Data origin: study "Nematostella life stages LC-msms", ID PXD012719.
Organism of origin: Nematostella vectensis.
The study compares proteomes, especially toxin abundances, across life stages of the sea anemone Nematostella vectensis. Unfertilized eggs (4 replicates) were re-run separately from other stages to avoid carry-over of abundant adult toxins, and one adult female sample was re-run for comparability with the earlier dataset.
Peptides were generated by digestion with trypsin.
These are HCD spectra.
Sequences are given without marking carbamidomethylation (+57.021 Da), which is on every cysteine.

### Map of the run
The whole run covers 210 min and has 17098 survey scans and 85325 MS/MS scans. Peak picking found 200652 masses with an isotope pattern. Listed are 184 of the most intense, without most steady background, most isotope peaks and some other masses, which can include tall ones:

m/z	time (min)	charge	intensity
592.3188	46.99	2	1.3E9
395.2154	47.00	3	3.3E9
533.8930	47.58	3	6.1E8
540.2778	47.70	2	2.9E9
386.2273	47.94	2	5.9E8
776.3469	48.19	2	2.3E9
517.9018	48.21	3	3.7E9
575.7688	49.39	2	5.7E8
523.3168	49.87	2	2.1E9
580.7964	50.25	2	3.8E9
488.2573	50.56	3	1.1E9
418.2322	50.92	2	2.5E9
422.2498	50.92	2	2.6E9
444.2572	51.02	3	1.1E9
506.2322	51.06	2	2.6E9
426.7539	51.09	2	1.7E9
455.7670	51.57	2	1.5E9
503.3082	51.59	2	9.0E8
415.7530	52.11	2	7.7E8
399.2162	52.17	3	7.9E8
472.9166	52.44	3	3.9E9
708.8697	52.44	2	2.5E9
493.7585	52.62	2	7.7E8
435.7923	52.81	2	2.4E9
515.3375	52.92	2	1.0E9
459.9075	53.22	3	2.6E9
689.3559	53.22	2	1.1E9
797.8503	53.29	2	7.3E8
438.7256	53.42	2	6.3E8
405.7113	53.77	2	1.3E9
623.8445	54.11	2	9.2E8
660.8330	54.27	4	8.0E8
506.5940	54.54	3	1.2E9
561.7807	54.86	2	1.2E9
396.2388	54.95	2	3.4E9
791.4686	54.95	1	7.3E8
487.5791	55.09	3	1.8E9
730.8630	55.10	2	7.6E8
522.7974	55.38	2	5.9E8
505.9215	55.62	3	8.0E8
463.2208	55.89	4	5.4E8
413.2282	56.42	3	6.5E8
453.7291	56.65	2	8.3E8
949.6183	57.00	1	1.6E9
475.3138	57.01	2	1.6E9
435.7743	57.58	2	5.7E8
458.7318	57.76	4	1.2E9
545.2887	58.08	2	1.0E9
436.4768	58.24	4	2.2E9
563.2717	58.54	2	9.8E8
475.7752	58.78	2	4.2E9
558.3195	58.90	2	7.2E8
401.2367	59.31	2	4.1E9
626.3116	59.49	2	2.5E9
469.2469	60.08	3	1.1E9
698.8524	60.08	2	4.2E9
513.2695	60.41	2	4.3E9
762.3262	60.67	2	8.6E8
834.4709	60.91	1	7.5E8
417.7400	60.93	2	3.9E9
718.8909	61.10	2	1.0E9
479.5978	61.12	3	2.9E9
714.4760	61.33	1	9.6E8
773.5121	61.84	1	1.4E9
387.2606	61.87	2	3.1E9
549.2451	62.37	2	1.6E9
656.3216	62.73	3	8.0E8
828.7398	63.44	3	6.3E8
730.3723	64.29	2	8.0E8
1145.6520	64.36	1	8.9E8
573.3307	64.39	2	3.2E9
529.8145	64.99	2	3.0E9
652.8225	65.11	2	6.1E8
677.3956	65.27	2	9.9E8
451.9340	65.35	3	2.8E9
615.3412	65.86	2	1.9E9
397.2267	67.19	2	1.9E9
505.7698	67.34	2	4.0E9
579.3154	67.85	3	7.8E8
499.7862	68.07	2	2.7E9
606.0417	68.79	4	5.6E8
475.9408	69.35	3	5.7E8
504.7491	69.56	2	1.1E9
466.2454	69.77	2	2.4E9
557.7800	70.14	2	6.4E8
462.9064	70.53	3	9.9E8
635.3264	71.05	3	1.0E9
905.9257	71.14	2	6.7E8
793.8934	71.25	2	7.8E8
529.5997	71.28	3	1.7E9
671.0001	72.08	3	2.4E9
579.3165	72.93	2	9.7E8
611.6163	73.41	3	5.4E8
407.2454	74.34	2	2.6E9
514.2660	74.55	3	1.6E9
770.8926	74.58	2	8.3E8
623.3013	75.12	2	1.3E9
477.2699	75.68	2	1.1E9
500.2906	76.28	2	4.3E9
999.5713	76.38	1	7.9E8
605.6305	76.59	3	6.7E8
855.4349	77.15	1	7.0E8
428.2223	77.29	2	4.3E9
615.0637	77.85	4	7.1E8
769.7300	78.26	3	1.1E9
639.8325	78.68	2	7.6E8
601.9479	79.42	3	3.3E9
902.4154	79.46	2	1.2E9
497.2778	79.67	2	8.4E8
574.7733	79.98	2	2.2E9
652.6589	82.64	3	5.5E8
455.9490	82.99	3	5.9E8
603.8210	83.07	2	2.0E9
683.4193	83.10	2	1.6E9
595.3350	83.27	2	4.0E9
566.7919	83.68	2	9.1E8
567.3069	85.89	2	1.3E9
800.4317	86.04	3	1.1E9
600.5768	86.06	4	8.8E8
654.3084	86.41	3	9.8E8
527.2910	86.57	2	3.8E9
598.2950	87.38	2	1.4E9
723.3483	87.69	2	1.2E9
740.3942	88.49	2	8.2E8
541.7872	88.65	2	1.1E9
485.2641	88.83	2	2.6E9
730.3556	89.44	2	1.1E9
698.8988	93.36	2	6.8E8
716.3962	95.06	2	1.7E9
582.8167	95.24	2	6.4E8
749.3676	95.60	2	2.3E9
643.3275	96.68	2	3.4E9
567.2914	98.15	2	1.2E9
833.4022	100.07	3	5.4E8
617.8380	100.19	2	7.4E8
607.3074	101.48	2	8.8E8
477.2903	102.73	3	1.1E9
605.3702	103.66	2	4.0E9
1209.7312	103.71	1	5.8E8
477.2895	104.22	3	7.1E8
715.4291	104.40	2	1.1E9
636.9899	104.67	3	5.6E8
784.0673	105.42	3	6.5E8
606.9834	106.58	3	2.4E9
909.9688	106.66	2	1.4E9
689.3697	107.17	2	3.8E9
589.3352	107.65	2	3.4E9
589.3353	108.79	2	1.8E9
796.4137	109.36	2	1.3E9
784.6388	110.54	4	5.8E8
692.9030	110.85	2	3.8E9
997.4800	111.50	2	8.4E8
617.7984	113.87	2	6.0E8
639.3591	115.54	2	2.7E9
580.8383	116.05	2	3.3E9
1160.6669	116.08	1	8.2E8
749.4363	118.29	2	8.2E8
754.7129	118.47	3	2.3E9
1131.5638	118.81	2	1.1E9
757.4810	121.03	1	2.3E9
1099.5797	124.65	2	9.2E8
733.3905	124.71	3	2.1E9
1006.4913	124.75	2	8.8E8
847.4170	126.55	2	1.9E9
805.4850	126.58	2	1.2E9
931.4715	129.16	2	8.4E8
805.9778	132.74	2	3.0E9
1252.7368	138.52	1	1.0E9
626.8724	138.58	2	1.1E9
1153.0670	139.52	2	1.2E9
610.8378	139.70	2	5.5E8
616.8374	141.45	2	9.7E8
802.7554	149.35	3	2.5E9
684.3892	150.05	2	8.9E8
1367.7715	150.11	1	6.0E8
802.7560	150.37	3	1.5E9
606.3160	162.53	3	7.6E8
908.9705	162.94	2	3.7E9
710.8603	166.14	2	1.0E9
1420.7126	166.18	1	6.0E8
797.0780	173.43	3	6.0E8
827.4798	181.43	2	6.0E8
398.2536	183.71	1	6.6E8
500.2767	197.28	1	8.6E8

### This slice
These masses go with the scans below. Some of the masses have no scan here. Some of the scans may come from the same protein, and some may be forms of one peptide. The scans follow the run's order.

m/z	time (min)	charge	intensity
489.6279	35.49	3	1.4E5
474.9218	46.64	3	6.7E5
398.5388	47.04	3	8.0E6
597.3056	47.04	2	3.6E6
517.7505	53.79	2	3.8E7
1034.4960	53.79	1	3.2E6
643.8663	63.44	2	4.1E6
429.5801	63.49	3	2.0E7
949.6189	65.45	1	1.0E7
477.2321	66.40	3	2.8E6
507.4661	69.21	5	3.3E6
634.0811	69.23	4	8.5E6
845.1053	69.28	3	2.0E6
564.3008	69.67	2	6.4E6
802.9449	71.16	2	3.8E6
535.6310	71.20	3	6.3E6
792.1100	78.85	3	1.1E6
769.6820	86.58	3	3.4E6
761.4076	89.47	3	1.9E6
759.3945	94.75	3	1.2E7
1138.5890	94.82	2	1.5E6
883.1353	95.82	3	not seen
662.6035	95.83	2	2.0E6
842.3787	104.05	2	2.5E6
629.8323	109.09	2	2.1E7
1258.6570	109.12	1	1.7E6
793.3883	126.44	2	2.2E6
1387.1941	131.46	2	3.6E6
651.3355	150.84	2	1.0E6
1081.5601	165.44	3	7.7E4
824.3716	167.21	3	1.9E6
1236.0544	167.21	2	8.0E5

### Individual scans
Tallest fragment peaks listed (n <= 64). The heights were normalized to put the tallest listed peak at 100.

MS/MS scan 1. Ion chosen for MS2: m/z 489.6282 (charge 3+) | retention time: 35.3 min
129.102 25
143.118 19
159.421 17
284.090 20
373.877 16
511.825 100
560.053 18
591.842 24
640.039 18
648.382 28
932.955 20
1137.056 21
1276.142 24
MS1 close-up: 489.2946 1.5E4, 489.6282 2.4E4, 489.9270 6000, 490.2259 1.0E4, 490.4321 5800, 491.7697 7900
Matches:
1. AVLCPTKPAKKPR as its M+1 isotope (confidence 90%)
Interpreted peaks: 511.825: y9²⁺, 591.842: y10²⁺ +C, 648.382: y11²⁺ +L, 143.118: a2

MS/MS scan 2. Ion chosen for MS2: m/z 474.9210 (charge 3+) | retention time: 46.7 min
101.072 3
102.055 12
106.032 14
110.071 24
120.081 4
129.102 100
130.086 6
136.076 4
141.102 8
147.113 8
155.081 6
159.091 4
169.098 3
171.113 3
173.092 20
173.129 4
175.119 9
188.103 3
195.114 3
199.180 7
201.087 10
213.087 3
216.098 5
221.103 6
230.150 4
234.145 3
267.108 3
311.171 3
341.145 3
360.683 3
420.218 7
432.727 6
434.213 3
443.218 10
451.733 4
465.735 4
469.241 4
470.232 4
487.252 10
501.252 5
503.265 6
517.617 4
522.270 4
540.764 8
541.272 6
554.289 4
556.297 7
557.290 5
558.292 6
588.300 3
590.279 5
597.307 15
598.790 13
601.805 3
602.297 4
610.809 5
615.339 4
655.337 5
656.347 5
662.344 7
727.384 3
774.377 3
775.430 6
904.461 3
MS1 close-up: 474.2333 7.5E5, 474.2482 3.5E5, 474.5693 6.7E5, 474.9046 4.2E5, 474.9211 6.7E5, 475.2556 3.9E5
Matches:
1. TKISEHAVHWSK (confidence 99%)
Interpreted peaks: 147.113: y1 +K, 234.145: y2 +S, 656.347: y5 +VHW, 727.384: y6 +A, 432.727: y7²⁺ +H, 540.764: y9²⁺ +SE, 597.307: y10²⁺ +I, 230.150: b2 +TK, 129.102: y1-H2O, 130.086: y1-NH3, 588.300: y10-H2O²⁺, 469.241: precursor-NH3³⁺, 102.055: immonium E, 110.071: immonium H, 159.091: immonium W

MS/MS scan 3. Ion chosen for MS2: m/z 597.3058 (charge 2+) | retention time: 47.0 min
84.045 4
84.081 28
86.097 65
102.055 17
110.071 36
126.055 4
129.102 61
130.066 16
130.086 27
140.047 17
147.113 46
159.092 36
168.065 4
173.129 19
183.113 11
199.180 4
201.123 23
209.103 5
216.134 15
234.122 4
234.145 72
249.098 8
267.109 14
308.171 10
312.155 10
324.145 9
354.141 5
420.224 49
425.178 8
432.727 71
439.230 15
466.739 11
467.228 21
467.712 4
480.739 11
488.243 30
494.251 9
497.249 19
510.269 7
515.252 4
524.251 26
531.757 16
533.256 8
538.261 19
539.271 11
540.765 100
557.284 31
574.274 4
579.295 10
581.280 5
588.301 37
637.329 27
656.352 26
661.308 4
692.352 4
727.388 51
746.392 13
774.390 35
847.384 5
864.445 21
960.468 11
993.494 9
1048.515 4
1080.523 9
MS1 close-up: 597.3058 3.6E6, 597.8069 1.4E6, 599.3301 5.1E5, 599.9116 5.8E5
Compared with scan 2, the neutral mass is about 229.14 Da lighter. Shared peaks include scan 2's y1, y2, y5, y6, y7²⁺ and y9²⁺.
Matches:
1. ISEHAVHWSK (confidence 99%)
Interpreted peaks: 147.113: y1 +K, 234.145: y2 +S, 420.224: y3 +W, 557.284: y4 +H, 656.352: y5 +V, 727.388: y6 +A, 864.445: y7 +H, 432.727: y7²⁺, 993.494: y8 +E, 497.249: y8²⁺, 1080.523: y9 +S, 540.765: y9²⁺, 201.123: b2 +IS, 467.228: b4 +EH, 538.261: b5 +A, 637.329: b6 +V, 774.390: b7 +H, 960.468: b8 +W, 480.739: b8²⁺, 524.251: b9²⁺ +S, 129.102: y1-H2O, 130.086: y1-NH3, 216.134: y2-H2O, 539.271: y4-H2O, 488.243: y8-H2O²⁺, 531.757: y9-H2O²⁺, 183.113: b2-H2O, 312.155: b3-H2O, 515.252: b9-H2O²⁺, 173.129: a2, 439.230: a4, 510.269: a5, 746.392: a7, 588.301: precursor-H2O²⁺, 209.103: internal HA, 249.098: internal EH-H2O, 267.109: internal EH, 308.171: internal HAV, 324.145: internal HW, 354.141: internal SEH, 425.178: internal SEHA, 494.251: internal AVHW, 84.045: immonium E-H2O, 84.081: immonium K-NH3, 86.097: immonium L/I, 102.055: immonium E, 110.071: immonium H, 159.092: immonium W

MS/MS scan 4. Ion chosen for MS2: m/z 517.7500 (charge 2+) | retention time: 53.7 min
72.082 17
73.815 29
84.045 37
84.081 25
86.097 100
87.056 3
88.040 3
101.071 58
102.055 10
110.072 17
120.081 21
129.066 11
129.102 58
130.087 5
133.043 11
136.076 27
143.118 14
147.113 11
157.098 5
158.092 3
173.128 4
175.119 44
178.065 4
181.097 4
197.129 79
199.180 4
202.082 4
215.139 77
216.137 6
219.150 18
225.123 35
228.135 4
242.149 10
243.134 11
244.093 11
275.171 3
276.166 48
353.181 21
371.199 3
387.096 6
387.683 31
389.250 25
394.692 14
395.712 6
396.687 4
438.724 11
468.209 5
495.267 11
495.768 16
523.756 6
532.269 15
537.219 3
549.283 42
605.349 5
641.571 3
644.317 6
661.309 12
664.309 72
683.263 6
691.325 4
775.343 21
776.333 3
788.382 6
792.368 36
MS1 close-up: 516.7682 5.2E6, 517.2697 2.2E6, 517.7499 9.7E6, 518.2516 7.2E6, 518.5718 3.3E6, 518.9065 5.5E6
Matches:
1. ELQDCLTR (confidence 99%)
Interpreted peaks: 175.119: y1 +R, 276.166: y2 +T, 389.250: y3 +L, 549.283: y4 +C, 664.309: y5 +D, 792.368: y6 +Q, 396.687: y6²⁺, 243.134: b2 +EL, 158.092: y1-NH3, 775.343: y6-NH3, 387.683: y6-H2O²⁺, 225.123: b2-H2O, 353.181: b3-H2O, 468.209: b4-H2O, 102.055: a1, 215.139: a2, 242.149: internal LQ, 244.093: internal QD, 84.045: immonium E-H2O, 86.097: immonium L/I, 88.040: immonium D, 101.071: immonium Q, 133.043: immonium C(cam)

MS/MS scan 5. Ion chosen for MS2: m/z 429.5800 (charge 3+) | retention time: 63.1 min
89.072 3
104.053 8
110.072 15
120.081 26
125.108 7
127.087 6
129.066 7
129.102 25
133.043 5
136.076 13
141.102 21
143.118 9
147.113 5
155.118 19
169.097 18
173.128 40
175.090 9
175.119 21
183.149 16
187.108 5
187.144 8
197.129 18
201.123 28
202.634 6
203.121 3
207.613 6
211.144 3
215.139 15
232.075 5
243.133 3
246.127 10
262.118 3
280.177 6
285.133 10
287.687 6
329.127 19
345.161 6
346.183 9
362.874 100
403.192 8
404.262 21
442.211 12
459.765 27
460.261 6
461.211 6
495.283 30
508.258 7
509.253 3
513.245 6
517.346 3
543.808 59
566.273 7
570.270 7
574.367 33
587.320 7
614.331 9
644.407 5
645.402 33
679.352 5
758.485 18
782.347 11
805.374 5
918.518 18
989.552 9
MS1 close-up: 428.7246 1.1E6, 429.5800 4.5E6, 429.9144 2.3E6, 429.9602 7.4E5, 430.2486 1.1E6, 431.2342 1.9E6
Matches:
1. LSPACLAGITKR (confidence 99%)
Interpreted peaks: 175.119: y1 +R, 404.262: y3 +TK, 202.634: y3²⁺, 517.346: y4 +I, 574.367: y5 +G, 287.687: y5²⁺, 645.402: y6 +A, 758.485: y7 +L, 918.518: y8 +C, 459.765: y8²⁺, 989.552: y9 +A, 495.283: y9²⁺, 543.808: y10²⁺ +P, 362.874: y10³⁺, 587.320: y11²⁺ +S, 201.123: b2 +LS, 173.128: a2, 329.127: internal PAC, 345.161: internal ACL, 442.211: internal PACL, 513.245: internal PACLA, 570.270: internal PACLAG, 133.043: immonium C(cam)

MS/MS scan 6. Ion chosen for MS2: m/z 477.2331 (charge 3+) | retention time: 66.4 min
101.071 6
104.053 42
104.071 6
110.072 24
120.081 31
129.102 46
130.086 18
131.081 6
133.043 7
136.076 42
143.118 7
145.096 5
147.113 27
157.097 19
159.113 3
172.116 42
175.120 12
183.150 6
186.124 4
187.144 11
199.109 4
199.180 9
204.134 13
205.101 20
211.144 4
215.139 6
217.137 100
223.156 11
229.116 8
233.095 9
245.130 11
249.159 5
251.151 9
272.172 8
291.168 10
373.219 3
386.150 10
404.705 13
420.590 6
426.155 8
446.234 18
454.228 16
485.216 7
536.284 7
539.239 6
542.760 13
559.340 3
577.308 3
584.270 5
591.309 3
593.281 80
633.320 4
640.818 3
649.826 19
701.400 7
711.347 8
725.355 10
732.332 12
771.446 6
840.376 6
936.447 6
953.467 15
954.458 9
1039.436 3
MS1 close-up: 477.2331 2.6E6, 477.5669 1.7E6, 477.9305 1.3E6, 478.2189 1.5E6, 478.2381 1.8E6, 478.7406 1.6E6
Matches:
1. MITMLDRDYSGK (confidence 99%)
Interpreted peaks: 147.113: y1 +K, 204.134: y2 +G, 291.168: y3 +S, 454.228: y4 +Y, 725.355: y6 +RD, 840.376: y7 +D, 953.467: y8 +L, 542.760: y9²⁺ +M, 593.281: y10²⁺ +T, 649.826: y11²⁺ +I, 245.130: b2 +MI, 129.102: y1-H2O, 130.086: y1-NH3, 186.124: y2-H2O, 936.447: y8-NH3, 584.270: y10-H2O²⁺, 640.818: y11-H2O²⁺, 217.137: a2, 187.144: internal IT-CO, 205.101: internal TM-CO, 215.139: internal IT, 229.116: internal LD, 233.095: internal TM, 104.053: immonium M, 136.076: immonium Y

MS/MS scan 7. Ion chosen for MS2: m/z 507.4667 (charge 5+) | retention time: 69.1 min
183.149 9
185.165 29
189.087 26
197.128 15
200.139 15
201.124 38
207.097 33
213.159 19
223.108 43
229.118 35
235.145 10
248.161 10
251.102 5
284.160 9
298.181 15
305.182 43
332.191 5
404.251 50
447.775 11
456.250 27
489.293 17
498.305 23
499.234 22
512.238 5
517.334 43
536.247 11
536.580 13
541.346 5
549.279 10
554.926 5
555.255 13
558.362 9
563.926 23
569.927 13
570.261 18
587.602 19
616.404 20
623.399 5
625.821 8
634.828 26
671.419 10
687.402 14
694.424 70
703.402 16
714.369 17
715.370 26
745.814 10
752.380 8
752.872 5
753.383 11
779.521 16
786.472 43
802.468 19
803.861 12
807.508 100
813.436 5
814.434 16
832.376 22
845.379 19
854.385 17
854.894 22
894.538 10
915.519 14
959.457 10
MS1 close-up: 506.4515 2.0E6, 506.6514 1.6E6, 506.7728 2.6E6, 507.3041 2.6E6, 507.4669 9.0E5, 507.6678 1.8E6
Matches:
1. AKWYPEVSHHCPNTPIVLVGTK (confidence 90%)
Interpreted peaks: 248.161: y2 +TK, 305.182: y3 +G, 404.251: y4 +V, 517.334: y5 +L, 616.404: y6 +V, 200.139: b2 +AK, 549.279: b4 +WY, 803.861: b13²⁺, 536.247: b13³⁺, 854.385: b14²⁺ +T, 569.927: b14³⁺, 959.457: b16²⁺ +PI, 845.379: b14-H2O²⁺, 536.580: b13³⁺ 13C, 570.261: b14³⁺ 13C, 854.894: b14²⁺ 13C

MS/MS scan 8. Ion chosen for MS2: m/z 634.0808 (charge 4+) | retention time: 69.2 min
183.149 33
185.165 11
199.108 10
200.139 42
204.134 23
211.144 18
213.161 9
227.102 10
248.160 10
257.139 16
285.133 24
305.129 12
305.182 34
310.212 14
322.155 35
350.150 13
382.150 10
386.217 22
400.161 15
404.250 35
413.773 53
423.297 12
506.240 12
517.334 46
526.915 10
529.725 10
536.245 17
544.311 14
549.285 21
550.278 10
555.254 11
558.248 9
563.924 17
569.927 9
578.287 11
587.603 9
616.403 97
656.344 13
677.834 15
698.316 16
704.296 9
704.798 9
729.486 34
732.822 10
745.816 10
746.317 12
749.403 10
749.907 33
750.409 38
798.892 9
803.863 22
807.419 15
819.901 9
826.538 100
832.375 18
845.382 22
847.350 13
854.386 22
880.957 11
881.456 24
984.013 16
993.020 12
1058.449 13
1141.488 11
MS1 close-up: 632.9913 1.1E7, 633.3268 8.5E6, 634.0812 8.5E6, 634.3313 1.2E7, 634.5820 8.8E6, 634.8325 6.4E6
The same neutral mass as scan 7, at another charge and at about the same time. Recurring here: scan 7's b13³⁺, b14²⁺, b14³⁺, y2, y3, y4, y5 and y6.
Matches:
1. AKWYPEVSHHCPNTPIVLVGTK (confidence 99%)
Interpreted peaks: 248.160: y2 +TK, 305.182: y3 +G, 404.250: y4 +V, 517.334: y5 +L, 616.403: y6 +V, 729.486: y7 +I, 826.538: y8 +P, 413.773: y8²⁺, 993.020: y18²⁺, 200.139: b2 +AK, 386.217: b3 +W, 549.285: b4 +Y, 698.316: b11²⁺, 803.863: b13²⁺ +PN, 536.245: b13³⁺, 854.386: b14²⁺ +T, 569.927: b14³⁺, 984.013: y18-H2O²⁺, 845.382: b14-H2O²⁺, 183.149: internal PI-CO, 185.165: internal IV-CO, 199.108: internal TP, 211.144: internal PI, 213.161: internal IV, 227.102: internal PE, 310.212: internal PIV, 322.155: internal WY-CO, 350.150: internal WY, 423.297: internal PIVL

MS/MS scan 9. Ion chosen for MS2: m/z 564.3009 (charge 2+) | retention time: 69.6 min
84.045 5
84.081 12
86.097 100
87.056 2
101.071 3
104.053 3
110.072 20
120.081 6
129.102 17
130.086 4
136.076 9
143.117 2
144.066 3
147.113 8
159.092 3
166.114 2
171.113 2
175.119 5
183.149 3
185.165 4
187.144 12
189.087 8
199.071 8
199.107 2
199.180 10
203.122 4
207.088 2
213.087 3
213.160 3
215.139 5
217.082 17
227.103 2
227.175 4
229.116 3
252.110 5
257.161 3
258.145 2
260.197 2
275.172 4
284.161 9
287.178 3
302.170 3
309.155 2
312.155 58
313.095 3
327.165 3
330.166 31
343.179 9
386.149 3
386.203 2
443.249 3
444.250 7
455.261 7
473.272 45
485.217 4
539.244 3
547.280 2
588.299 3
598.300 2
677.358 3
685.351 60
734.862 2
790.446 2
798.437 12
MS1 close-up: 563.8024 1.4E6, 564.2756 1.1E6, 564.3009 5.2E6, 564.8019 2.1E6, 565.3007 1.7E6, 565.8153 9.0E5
Matches:
1. DTIIPDPTQK (confidence 99%)
Interpreted peaks: 147.113: y1 +K, 275.172: y2 +Q, 473.272: y4 +PT, 588.299: y5 +D, 685.351: y6 +P, 343.179: y6²⁺, 798.437: y7 +I, 217.082: b2 +DT, 330.166: b3 +I, 443.249: b4 +I, 129.102: y1-H2O, 130.086: y1-NH3, 257.161: y2-H2O, 258.145: y2-NH3, 455.261: y4-H2O, 199.071: b2-H2O, 312.155: b3-H2O, 189.087: a2, 302.170: a3, 171.113: internal PT-CO, 187.144: internal TI-CO, 199.107: internal PT, 199.180: internal II-CO, 213.087: internal PD, 215.139: internal TI, 227.175: internal II, 309.155: internal PTQ-H2O, 327.165: internal PTQ, 539.244: internal PDPTQ, 84.045: immonium Q-NH3, 84.081: immonium K-NH3, 86.097: immonium L/I, 101.071: immonium Q

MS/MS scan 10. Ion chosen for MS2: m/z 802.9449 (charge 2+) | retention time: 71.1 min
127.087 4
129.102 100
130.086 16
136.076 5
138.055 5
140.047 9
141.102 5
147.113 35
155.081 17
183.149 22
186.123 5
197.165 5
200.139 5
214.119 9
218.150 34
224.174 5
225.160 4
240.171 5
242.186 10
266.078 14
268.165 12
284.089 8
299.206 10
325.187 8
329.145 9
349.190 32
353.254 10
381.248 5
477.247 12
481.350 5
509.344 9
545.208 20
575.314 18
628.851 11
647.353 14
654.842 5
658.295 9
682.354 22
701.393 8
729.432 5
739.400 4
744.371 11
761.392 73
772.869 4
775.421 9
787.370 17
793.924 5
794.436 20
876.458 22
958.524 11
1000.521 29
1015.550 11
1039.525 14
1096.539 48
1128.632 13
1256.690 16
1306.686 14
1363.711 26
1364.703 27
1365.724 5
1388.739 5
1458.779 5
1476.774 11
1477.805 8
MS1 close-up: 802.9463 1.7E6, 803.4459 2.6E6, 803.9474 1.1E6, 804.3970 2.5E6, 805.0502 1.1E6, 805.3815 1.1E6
Matches:
1. KLGPIGYTQGLQMAK (confidence 99%)
Interpreted peaks: 147.113: y1 +K, 218.150: y2 +A, 349.190: y3 +M, 477.247: y4 +Q, 647.353: y6 +GL, 775.421: y7 +Q, 876.458: y8 +T, 1039.525: y9 +Y, 1096.539: y10 +G, 1306.686: y12 +PI, 1363.711: y13 +G, 682.354: y13²⁺, 1476.774: y14 +L, 242.186: b2 +KL, 299.206: b3 +G, 509.344: b5 +PI, 729.432: b7 +GY, 958.524: b9 +TQ, 1015.550: b10 +G, 1128.632: b11 +L, 1256.690: b12 +Q, 628.851: b12²⁺, 1458.779: b14 +MA, 129.102: y1-H2O, 130.086: y1-NH3, 200.139: y2-H2O, 224.174: b2-H2O, 225.160: b2-NH3, 481.350: a5, 793.924: precursor-H2O²⁺, 794.436: precursor-NH3²⁺, 127.087: internal GP-CO, 155.081: internal GP, 268.165: internal LGP, 325.187: internal GPIG, 381.248: internal LGPI, 136.076: immonium Y, 1364.703: y13 13C

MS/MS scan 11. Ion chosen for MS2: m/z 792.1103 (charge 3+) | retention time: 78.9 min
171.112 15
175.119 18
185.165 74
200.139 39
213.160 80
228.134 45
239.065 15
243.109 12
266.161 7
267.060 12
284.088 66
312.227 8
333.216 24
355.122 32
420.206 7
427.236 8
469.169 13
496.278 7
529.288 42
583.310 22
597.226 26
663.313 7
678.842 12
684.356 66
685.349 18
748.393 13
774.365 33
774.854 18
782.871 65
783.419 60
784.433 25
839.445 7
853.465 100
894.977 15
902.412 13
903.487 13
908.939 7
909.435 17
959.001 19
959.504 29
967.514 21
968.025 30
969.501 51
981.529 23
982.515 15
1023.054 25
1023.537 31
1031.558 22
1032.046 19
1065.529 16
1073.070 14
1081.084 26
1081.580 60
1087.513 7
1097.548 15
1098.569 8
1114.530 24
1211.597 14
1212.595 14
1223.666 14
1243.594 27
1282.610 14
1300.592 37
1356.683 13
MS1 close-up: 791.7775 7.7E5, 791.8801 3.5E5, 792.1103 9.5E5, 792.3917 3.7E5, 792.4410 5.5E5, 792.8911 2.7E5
Matches:
1. IVVQQQQNLVNKQPNLPAWR as its M+1 isotope (confidence 90%)
Interpreted peaks: 175.119: y1 +R, 529.288: y4 +PAW, 853.465: y7 +PNL, 427.236: y7²⁺, 981.529: y8 +Q, 1223.666: y10 +NK, 903.487: y15²⁺, 967.514: y16²⁺ +Q, 1031.558: y17²⁺ +Q, 1081.084: y18²⁺ +V, 213.160: b2 +IV, 312.227: b3 +V, 894.977: y15-NH3²⁺, 959.001: y16-NH3²⁺, 185.165: a2, 959.504: y16-NH3²⁺ 13C, 1081.580: y18²⁺ 13C

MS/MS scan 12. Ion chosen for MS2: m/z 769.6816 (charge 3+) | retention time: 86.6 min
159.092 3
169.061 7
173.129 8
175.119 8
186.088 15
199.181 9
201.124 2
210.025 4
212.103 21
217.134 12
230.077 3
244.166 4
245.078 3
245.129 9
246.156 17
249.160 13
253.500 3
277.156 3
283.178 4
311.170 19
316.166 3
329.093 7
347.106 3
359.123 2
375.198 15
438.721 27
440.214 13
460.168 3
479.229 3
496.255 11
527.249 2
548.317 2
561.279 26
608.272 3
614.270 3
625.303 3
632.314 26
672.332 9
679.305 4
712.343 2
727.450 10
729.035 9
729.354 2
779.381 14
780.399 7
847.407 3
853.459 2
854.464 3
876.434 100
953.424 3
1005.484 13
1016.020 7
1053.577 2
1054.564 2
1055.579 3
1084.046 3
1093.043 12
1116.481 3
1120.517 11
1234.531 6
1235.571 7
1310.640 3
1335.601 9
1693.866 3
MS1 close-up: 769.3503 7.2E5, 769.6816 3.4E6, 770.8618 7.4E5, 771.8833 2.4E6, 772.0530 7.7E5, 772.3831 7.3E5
Matches: unassigned

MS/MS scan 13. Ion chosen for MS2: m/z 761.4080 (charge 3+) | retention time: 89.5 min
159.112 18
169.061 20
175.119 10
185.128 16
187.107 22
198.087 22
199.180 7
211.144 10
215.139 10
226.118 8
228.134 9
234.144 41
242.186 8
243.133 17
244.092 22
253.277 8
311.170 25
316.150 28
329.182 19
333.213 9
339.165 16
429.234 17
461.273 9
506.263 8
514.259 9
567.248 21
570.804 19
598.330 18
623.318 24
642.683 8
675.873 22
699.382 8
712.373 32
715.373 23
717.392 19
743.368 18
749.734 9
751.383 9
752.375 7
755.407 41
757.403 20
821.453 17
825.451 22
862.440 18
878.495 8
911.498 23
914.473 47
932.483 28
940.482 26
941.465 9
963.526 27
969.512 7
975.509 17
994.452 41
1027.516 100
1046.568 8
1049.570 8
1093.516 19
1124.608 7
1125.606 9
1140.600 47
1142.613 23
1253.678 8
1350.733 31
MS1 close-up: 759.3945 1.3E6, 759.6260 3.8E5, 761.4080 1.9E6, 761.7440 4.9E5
Matches:
1. EGGLGNLKYPLLSDINHQVSK (confidence 99%)
Interpreted peaks: 234.144: y2 +SK, 333.213: y3 +V, 461.273: y4 +Q, 598.330: y5 +H, 712.373: y6 +N, 825.451: y7 +I, 940.482: y8 +D, 1027.516: y9 +S, 514.259: y9²⁺, 1140.600: y10 +L, 570.804: y10²⁺, 1253.678: y11 +L, 1350.733: y12 +P, 675.873: y12²⁺, 757.403: y13²⁺ +Y, 821.453: y14²⁺ +K, 963.526: y17²⁺ +GNL, 244.092: b3 +EGG, 932.483: b9, 1142.613: b11 +PL, 975.509: b18²⁺, 169.061: b2-H2O, 339.165: b4-H2O, 623.318: b7-H2O, 914.473: b9-H2O, 506.263: b10-H2O²⁺, 1124.608: b11-H2O, 755.407: precursor-H2O³⁺, 159.112: internal VS-CO, 187.107: internal VS, 211.144: internal PL, 228.134: internal NL, 242.186: internal LK, 316.150: internal LSD, 429.234: internal LLSD, 1125.606: b11-H2O 13C

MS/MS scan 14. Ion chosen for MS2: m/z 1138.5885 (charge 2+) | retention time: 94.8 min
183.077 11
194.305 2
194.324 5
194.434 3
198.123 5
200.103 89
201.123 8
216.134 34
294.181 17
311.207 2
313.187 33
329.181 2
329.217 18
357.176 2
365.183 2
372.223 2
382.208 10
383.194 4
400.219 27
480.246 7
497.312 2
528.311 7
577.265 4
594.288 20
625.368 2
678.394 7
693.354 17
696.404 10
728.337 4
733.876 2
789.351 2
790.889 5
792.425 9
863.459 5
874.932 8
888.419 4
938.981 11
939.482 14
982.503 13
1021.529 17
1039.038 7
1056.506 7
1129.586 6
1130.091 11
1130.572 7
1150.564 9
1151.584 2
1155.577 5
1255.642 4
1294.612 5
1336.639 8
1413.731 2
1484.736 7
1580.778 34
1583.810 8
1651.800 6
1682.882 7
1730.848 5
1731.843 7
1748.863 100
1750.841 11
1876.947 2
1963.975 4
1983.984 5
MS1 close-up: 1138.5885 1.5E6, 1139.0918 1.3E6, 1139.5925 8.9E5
Matches:
1. AQISKPAPFWEGTAVVNGEFK (confidence 99%)
Interpreted peaks: 294.181: y2 +FK, 480.246: y4 +GE, 594.288: y5 +N, 693.354: y6 +V, 792.425: y7 +V, 863.459: y8 +A, 1021.529: y10 +GT, 1150.564: y11 +E, 1336.639: y12 +W, 1580.778: y14 +PF, 790.889: y14²⁺, 1651.800: y15 +A, 1748.863: y16 +P, 874.932: y16²⁺, 1876.947: y17 +K, 938.981: y17²⁺, 1963.975: y18 +S, 982.503: y18²⁺, 1039.038: y19²⁺ +I, 200.103: b2 +AQ, 313.187: b3 +I, 400.219: b4 +S, 528.311: b5 +K, 625.368: b6 +P, 696.404: b7 +A, 1255.642: b11, 1413.731: b13 +GT, 1484.736: b14 +A, 1583.810: b15 +V, 1682.882: b16 +V, 577.265: y5-NH3, 1730.848: y16-H2O, 1731.843: y16-NH3, 183.077: b2-NH3, 382.208: b4-H2O, 383.194: b4-NH3, 678.394: b7-H2O, 733.876: b14-H2O²⁺, 372.223: a4, 1129.586: precursor-H2O²⁺, 1130.091: precursor-NH3²⁺, 198.123: internal SK-H2O, 201.123: internal IS, 216.134: internal SK, 311.207: internal ISK-H2O, 329.181: internal QIS, 329.217: internal ISK, 728.337: internal PAPFWE, 939.482: y17²⁺ 13C

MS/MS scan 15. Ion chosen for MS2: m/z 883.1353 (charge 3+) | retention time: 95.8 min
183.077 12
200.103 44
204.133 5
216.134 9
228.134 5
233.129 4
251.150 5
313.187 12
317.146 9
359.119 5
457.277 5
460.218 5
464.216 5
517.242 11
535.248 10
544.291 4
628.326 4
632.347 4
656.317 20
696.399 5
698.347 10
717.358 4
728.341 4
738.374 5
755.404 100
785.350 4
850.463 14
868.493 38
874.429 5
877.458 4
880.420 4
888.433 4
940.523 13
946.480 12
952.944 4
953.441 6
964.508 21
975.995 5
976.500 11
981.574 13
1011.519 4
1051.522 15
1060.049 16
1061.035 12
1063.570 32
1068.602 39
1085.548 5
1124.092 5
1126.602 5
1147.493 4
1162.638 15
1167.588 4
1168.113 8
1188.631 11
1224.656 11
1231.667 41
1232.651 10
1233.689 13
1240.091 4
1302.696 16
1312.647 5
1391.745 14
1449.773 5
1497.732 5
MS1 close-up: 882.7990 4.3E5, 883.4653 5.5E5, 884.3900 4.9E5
Matches:
1. AQISKPAPFWEGTAVVNGEFKELK as its M+1 isotope (confidence 99%)
Interpreted peaks: 850.463: y7, 964.508: y8 +N, 1063.570: y9 +V, 1162.638: y10 +V, 1233.689: y11 +A, 1391.745: y13 +GT, 975.995: y17²⁺, 1011.519: y18²⁺ +A, 1060.049: y19²⁺ +P, 1124.092: y20²⁺ +K, 1167.588: y21²⁺ +S, 200.103: b2 +AQ, 313.187: b3 +I, 696.399: b7, 940.523: b9 +PF, 1126.602: b10 +W, 628.326: b11²⁺ +E, 1312.647: b12 +G, 1051.522: y19-NH3²⁺, 183.077: b2-NH3, 698.347: b13-H2O²⁺, 457.277: internal QISK, 728.341: internal PAPFWE, 976.500: y17²⁺ 13C

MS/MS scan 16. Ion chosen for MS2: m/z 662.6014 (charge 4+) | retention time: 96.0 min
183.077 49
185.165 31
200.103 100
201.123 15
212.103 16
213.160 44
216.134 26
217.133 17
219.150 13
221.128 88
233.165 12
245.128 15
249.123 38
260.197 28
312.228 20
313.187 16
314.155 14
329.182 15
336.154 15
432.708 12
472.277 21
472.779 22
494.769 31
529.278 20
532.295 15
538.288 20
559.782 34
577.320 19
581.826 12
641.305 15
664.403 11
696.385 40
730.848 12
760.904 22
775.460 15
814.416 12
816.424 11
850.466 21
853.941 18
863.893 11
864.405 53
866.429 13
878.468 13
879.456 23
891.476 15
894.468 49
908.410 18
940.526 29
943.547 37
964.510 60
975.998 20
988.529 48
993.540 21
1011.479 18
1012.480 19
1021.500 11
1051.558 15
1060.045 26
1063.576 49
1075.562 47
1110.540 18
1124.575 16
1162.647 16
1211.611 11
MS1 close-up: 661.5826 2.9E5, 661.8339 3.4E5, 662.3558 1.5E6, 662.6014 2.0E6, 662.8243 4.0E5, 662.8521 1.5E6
Matches:
1. AQISKPAPFWEGTAVVNGEFKELK as its M+1 isotope (confidence 99%)
Interpreted peaks: 260.197: y2 +LK, 664.403: y5 +FKE, 850.466: y7 +GE, 964.510: y8 +N, 1063.576: y9 +V, 532.295: y9²⁺, 1162.647: y10 +V, 581.826: y10²⁺, 696.385: y13²⁺ +GTA, 760.904: y14²⁺ +E, 853.941: y15²⁺ +W, 975.998: y17²⁺ +PF, 1060.045: y19²⁺ +PA, 200.103: b2 +AQ, 313.187: b3 +I, 940.526: b9, 183.077: b2-NH3, 329.182: internal QIS

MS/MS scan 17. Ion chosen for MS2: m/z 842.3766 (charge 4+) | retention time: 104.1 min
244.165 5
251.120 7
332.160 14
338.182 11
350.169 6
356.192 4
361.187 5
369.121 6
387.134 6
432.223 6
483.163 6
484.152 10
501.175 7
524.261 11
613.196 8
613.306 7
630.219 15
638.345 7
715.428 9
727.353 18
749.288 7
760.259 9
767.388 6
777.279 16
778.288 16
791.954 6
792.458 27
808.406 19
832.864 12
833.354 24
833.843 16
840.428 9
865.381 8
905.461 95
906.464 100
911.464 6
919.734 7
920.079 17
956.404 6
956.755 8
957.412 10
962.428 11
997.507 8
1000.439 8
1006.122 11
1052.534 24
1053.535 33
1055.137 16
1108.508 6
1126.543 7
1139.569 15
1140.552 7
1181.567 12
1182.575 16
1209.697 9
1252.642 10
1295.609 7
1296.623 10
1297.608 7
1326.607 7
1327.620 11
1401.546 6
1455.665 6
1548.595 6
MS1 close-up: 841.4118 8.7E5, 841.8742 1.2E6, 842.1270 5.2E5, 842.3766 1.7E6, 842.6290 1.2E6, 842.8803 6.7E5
Matches:
1. TTFMQYDSDRSGTMEPHELNNALNAFGYR as its M+1 isotope (confidence 70%)
2. TTFMQ(deam)YDSDRSGTMEPHELNNALNAFGYR (confidence 20%)
Deamidation and a 13C precursor both add about 1 Da.
Interpreted peaks (first sequence): 338.182: y2 +YR, 613.306: y5 +AFG, 727.353: y6 +N, 840.428: y7 +L, 911.464: y8 +A, 1139.569: y10 +NN, 1252.642: y11 +L, 808.406: y14²⁺ +PHE, 1297.608: y23²⁺, 865.381: y23³⁺, 919.734: y24³⁺ +Y, 962.428: y25³⁺ +Q, 1006.122: y26³⁺ +M, 1055.137: y27³⁺ +F, 350.169: b3 +TTF, 524.261: y4-H2O, 332.160: b3-H2O

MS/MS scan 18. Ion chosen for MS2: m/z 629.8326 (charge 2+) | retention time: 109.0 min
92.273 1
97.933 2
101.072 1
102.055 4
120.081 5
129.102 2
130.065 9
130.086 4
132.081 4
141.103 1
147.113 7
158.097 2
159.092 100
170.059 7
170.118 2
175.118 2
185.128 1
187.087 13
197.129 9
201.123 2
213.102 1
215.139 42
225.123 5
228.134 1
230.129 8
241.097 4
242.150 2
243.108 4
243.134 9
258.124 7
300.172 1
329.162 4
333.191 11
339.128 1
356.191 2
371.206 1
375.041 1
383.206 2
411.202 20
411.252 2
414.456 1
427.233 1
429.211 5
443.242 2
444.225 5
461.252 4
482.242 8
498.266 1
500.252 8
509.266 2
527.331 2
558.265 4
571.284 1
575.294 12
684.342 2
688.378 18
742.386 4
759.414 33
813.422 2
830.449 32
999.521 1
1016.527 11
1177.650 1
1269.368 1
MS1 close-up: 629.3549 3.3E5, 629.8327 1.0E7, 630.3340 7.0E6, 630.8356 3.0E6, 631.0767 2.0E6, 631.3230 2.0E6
Matches:
1. ELWAALNQWK (confidence 99%)
Interpreted peaks: 147.113: y1 +K, 333.191: y2 +W, 461.252: y3 +Q, 575.294: y4 +N, 688.378: y5 +L, 759.414: y6 +A, 830.449: y7 +A, 1016.527: y8 +W, 243.134: b2 +EL, 429.211: b3 +W, 500.252: b4 +A, 571.284: b5 +A, 129.102: y1-H2O, 130.086: y1-NH3, 443.242: y3-H2O, 444.225: y3-NH3, 558.265: y4-NH3, 742.386: y6-NH3, 813.422: y7-NH3, 999.521: y8-NH3, 225.123: b2-H2O, 411.202: b3-H2O, 482.242: b4-H2O, 102.055: a1, 215.139: a2, 185.128: internal AL, 228.134: internal LN, 230.129: internal WA-CO, 243.108: internal NQ, 258.124: internal WA, 300.172: internal LW, 329.162: internal WAA, 356.191: internal LNQ, 371.206: internal LWA, 427.233: internal ALNQ, 101.072: immonium Q, 159.092: immonium W

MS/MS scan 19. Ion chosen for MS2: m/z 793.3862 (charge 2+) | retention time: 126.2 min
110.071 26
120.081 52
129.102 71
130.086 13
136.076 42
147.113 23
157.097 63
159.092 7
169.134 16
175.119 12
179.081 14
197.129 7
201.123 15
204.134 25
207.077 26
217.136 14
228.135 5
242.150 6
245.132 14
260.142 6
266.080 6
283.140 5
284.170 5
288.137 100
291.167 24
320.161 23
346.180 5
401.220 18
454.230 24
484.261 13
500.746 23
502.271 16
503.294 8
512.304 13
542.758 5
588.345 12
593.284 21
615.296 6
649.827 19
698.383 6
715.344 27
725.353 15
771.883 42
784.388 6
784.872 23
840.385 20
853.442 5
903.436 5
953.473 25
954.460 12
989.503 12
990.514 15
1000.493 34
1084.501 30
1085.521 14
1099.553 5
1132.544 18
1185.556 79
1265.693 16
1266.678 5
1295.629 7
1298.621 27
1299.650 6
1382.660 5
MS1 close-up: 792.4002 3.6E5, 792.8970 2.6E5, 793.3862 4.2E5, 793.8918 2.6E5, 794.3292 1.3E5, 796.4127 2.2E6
Against scan 6, the neutral mass is about 156.08 Da heavier. The peaks in common include scan 6's y3, y4, y6, y7, y8, y9²⁺, y10²⁺ and y11²⁺. Shifted by that mass: that scan's b2 to 401.220 (b3 here).
Matches:
1. (carb)-LMITMLDRDYSGK (confidence 90%)
Interpreted peaks: 147.113: y1 +K, 204.134: y2 +G, 291.167: y3 +S, 454.230: y4 +Y, 725.353: y6 +RD, 840.385: y7 +D, 953.473: y8 +L, 1084.501: y9 +M, 542.758: y9²⁺, 1185.556: y10 +T, 593.284: y10²⁺, 649.827: y11²⁺ +I, 715.344: y12²⁺ +M, 157.097: b1 +(carb)-L, 288.137: b2 +M, 401.220: b3 +I, 502.271: b4 +T, 1132.544: b9, 1295.629: b10 +Y, 1382.660: b11 +S, 130.086: y1-NH3, 484.261: b4-H2O, 615.296: b5-H2O, 1000.493: b8-NH3, 500.746: b8-NH3²⁺, 129.102: a1, 260.142: a2, 784.388: precursor-H2O²⁺, 784.872: precursor-NH3²⁺, 217.136: internal MI-CO, 245.132: internal MI, 346.180: internal MIT, 136.076: immonium Y

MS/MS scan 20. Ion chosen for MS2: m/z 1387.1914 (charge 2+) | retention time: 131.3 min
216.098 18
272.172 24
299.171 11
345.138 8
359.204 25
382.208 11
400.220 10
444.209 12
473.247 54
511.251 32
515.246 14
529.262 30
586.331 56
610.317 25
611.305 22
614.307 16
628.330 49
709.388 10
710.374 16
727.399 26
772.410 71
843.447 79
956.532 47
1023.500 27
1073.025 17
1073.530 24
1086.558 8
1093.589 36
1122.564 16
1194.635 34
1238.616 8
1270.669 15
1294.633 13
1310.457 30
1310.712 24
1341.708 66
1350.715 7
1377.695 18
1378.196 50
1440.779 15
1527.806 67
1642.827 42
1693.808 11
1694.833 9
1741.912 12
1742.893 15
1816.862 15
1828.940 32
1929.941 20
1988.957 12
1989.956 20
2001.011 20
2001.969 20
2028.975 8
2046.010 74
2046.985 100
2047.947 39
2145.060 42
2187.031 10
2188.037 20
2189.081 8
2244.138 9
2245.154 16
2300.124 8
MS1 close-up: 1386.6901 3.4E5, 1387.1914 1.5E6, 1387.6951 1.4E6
Matches:
1. AINTEVVGCSVDSVFTHLAWINSPR as its M+1 isotope (confidence 99%)
Interpreted peaks: 272.172: y2 +PR, 359.204: y3 +S, 473.247: y4 +N, 586.331: y5 +I, 772.410: y6 +W, 843.447: y7 +A, 956.532: y8 +L, 1093.589: y9 +H, 1194.635: y10 +T, 1341.708: y11 +F, 1440.779: y12 +V, 1527.806: y13 +S, 1642.827: y14 +D, 1741.912: y15 +V, 1828.940: y16 +S, 1988.957: y17 +C, 2046.010: y18 +G, 1023.500: y18²⁺, 2145.060: y19 +V, 1073.025: y19²⁺, 2244.138: y20 +V, 1122.564: y20²⁺, 1294.633: y23²⁺ +NTE, 299.171: b3 +AIN, 400.220: b4 +T, 529.262: b5 +E, 628.330: b6 +V, 727.399: b7 +V, 1816.862: b17, 1929.941: b18 +L, 2187.031: b20 +AW, 2300.124: b21 +I, 2028.975: y18-NH3, 382.208: b4-H2O, 511.251: b5-H2O, 610.317: b6-H2O, 611.305: b6-NH3, 709.388: b7-H2O, 710.374: b7-NH3, 1377.695: precursor-H2O²⁺, 1378.196: precursor-NH3²⁺, 216.098: internal NT, 345.138: internal NTE, 444.209: internal NTEV, 1073.530: y19²⁺ 13C, 1989.956: y17 13C, 2188.037: b20 13C, 2245.154: y20 13C

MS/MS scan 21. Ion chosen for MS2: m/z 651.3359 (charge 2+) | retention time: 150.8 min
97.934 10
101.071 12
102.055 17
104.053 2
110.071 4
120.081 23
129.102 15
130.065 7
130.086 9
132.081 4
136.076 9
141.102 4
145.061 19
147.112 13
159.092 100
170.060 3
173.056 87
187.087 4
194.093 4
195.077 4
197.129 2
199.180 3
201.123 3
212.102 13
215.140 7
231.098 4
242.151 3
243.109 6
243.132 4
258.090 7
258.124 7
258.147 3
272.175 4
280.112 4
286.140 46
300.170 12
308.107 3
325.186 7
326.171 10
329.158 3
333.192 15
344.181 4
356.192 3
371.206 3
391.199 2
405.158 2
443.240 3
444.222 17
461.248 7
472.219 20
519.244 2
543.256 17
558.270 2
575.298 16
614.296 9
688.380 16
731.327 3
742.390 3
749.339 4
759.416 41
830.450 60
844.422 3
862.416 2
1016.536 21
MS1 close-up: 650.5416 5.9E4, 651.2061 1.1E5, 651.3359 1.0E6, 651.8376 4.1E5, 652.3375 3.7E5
Against scan 18, the neutral mass is about 43.01 Da heavier. Recurring here: scan 18's y1, y2, y3, y4, y5, y6, y7 and y8. Moved by the same mass: that scan's b2 to 286.140, b3 to 472.219, b4 to 543.256, b5 to 614.296.
Matches:
1. (carb)-ELWAALNQWK (confidence 90%)
Interpreted peaks: 147.112: y1 +K, 333.192: y2 +W, 461.248: y3 +Q, 575.298: y4 +N, 688.380: y5 +L, 759.416: y6 +A, 830.450: y7 +A, 1016.536: y8 +W, 173.056: b1 +(carb)-E, 286.140: b2 +L, 472.219: b3 +W, 543.256: b4 +A, 614.296: b5 +A, 129.102: y1-H2O, 130.086: y1-NH3, 443.240: y3-H2O, 558.270: y4-NH3, 742.390: y6-NH3, 145.061: a1, 258.147: a2, 444.222: a3, 243.109: internal NQ, 258.124: internal WA, 272.175: internal LW-CO, 300.170: internal LW, 329.158: internal WAA, 356.192: internal LNQ, 371.206: internal LWA, 101.071: immonium Q, 102.055: immonium E, 159.092: immonium W

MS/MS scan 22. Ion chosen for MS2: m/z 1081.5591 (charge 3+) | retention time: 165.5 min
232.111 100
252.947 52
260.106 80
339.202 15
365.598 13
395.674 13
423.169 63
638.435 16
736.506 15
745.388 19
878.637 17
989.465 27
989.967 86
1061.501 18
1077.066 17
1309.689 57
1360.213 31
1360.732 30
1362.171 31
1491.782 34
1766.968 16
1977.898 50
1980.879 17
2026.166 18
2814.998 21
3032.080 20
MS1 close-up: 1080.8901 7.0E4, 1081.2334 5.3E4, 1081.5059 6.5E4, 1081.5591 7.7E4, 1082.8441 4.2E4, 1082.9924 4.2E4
Matches: no peptide assigned

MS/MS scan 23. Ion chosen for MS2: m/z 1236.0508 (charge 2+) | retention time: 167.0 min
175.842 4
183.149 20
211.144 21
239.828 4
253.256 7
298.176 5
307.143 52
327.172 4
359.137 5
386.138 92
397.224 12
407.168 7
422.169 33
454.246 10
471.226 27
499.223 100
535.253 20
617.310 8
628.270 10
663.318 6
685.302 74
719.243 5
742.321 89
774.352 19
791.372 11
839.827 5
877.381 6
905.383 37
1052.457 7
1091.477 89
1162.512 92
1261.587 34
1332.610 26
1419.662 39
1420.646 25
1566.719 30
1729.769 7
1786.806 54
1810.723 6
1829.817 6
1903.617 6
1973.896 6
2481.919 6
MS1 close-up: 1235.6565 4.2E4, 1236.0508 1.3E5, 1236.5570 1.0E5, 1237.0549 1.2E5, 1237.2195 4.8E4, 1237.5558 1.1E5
Matches:
1. (ac)-MDPLWGYFSAVAGQDQQIDCK (confidence 99%)
Interpreted peaks: 307.143: y2 +CK, 422.169: y3 +D, 535.253: y4 +I, 663.318: y5 +Q, 791.372: y6 +Q, 1091.477: y9 +GQD, 1162.512: y10 +A, 1261.587: y11 +V, 1332.610: y12 +A, 1419.662: y13 +S, 1566.719: y14 +F, 1729.769: y15 +Y, 1786.806: y16 +G, 386.138: b3 +(ac)-MDP, 499.223: b4 +L, 685.302: b5 +W, 742.321: b6 +G, 905.383: b7 +Y, 1052.457: b8 +F, 774.352: y6-NH3, 471.226: a4, 183.149: internal PL-CO, 211.144: internal PL, 397.224: internal PLW, 407.168: internal WGY, 454.246: internal PLWG, 617.310: internal PLWGY

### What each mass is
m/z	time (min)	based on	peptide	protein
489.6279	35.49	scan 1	AVLCPTKPAKKPR as its M+1 isotope	Ras-related C3 botulinum toxin substrate 1 (A7SCK6)
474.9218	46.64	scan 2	TKISEHAVHWSK	thioredoxin-dependent peroxiredoxin (A7SC77)
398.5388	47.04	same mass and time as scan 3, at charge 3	ISEHAVHWSK	thioredoxin-dependent peroxiredoxin (A7SC77)
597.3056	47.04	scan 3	ISEHAVHWSK	thioredoxin-dependent peroxiredoxin (A7SC77)
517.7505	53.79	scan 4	ELQDCLTR	EF-hand domain-containing protein (A7RI54)
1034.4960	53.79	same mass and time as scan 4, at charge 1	ELQDCLTR	EF-hand domain-containing protein (A7RI54)
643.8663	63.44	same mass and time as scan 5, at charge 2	LSPACLAGITKR	EF-hand domain-containing protein (A7RI54)
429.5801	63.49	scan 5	LSPACLAGITKR	EF-hand domain-containing protein (A7RI54)
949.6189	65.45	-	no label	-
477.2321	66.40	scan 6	MITMLDRDYSGK	EF-hand domain-containing protein (A7RI54)
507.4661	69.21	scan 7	AKWYPEVSHHCPNTPIVLVGTK	Ras-related C3 botulinum toxin substrate 1 (A7SCK6)
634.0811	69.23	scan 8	AKWYPEVSHHCPNTPIVLVGTK	Ras-related C3 botulinum toxin substrate 1 (A7SCK6)
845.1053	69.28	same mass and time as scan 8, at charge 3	AKWYPEVSHHCPNTPIVLVGTK	Ras-related C3 botulinum toxin substrate 1 (A7SCK6)
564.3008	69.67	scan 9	DTIIPDPTQK	thioredoxin-dependent peroxiredoxin (A7SC77)
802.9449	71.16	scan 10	KLGPIGYTQGLQMAK	Ras-related C3 botulinum toxin substrate 1 (A7SCK6)
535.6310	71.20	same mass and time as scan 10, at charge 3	KLGPIGYTQGLQMAK	Ras-related C3 botulinum toxin substrate 1 (A7SCK6)
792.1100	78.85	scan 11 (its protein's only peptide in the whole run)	IVVQQQQNLVNKQPNLPAWR as its M+1 isotope	Uncharacterized protein (A7RMS3) (rests on one peptide)
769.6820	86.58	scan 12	no label	-
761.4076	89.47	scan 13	EGGLGNLKYPLLSDINHQVSK	thioredoxin-dependent peroxiredoxin (A7SC77)
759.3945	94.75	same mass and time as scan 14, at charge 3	AQISKPAPFWEGTAVVNGEFK	thioredoxin-dependent peroxiredoxin (A7SC77)
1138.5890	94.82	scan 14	AQISKPAPFWEGTAVVNGEFK	thioredoxin-dependent peroxiredoxin (A7SC77)
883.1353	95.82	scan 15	AQISKPAPFWEGTAVVNGEFKELK as its M+1 isotope	thioredoxin-dependent peroxiredoxin (A7SC77)
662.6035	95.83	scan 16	AQISKPAPFWEGTAVVNGEFKELK as its M+1 isotope	thioredoxin-dependent peroxiredoxin (A7SC77)
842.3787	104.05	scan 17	TTFMQYDSDRSGTMEPHELNNALNAFGYR as its M+1 isotope (uncertain)	EF-hand domain-containing protein (A7RI54)
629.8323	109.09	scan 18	ELWAALNQWK	EF-hand domain-containing protein (A7RI54)
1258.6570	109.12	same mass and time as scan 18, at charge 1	ELWAALNQWK	EF-hand domain-containing protein (A7RI54)
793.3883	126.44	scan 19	(carb)-LMITMLDRDYSGK	EF-hand domain-containing protein (A7RI54)
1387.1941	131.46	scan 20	AINTEVVGCSVDSVFTHLAWINSPR as its M+1 isotope	thioredoxin-dependent peroxiredoxin (A7SC77)
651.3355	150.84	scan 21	(carb)-ELWAALNQWK	EF-hand domain-containing protein (A7RI54)
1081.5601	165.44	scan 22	no label	-
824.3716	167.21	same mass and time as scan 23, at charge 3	(ac)-MDPLWGYFSAVAGQDQQIDCK	EF-hand domain-containing protein (A7RI54)
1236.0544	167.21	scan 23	(ac)-MDPLWGYFSAVAGQDQQIDCK	EF-hand domain-containing protein (A7RI54)

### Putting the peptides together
- Scans 1, 7, 8 and 10: 3 peptides of Ras-related C3 botulinum toxin substrate 1 (NEMVEDRAFT_v1g244319, A7SCK6). These scans cover residues 95-116, 133-147 and 175-187 of its 194 residues.
- Scans 2, 3, 9, 13, 14, 15, 16 and 20: 7 peptides of thioredoxin-dependent peroxiredoxin (NEMVEDRAFT_v1g188090, A7SC77). These scans cover residues 42-77, 115-139, 141-161 and 229-238 of its 251 residues.
- Scans 4, 5, 6, 17, 18, 19, 21 and 23: 7 peptides of EF-hand domain-containing protein (NEMVEDRAFT_v1g81972, A7RI54). These scans cover residues 1-29, 46-58 and 66-116 of its 161 residues.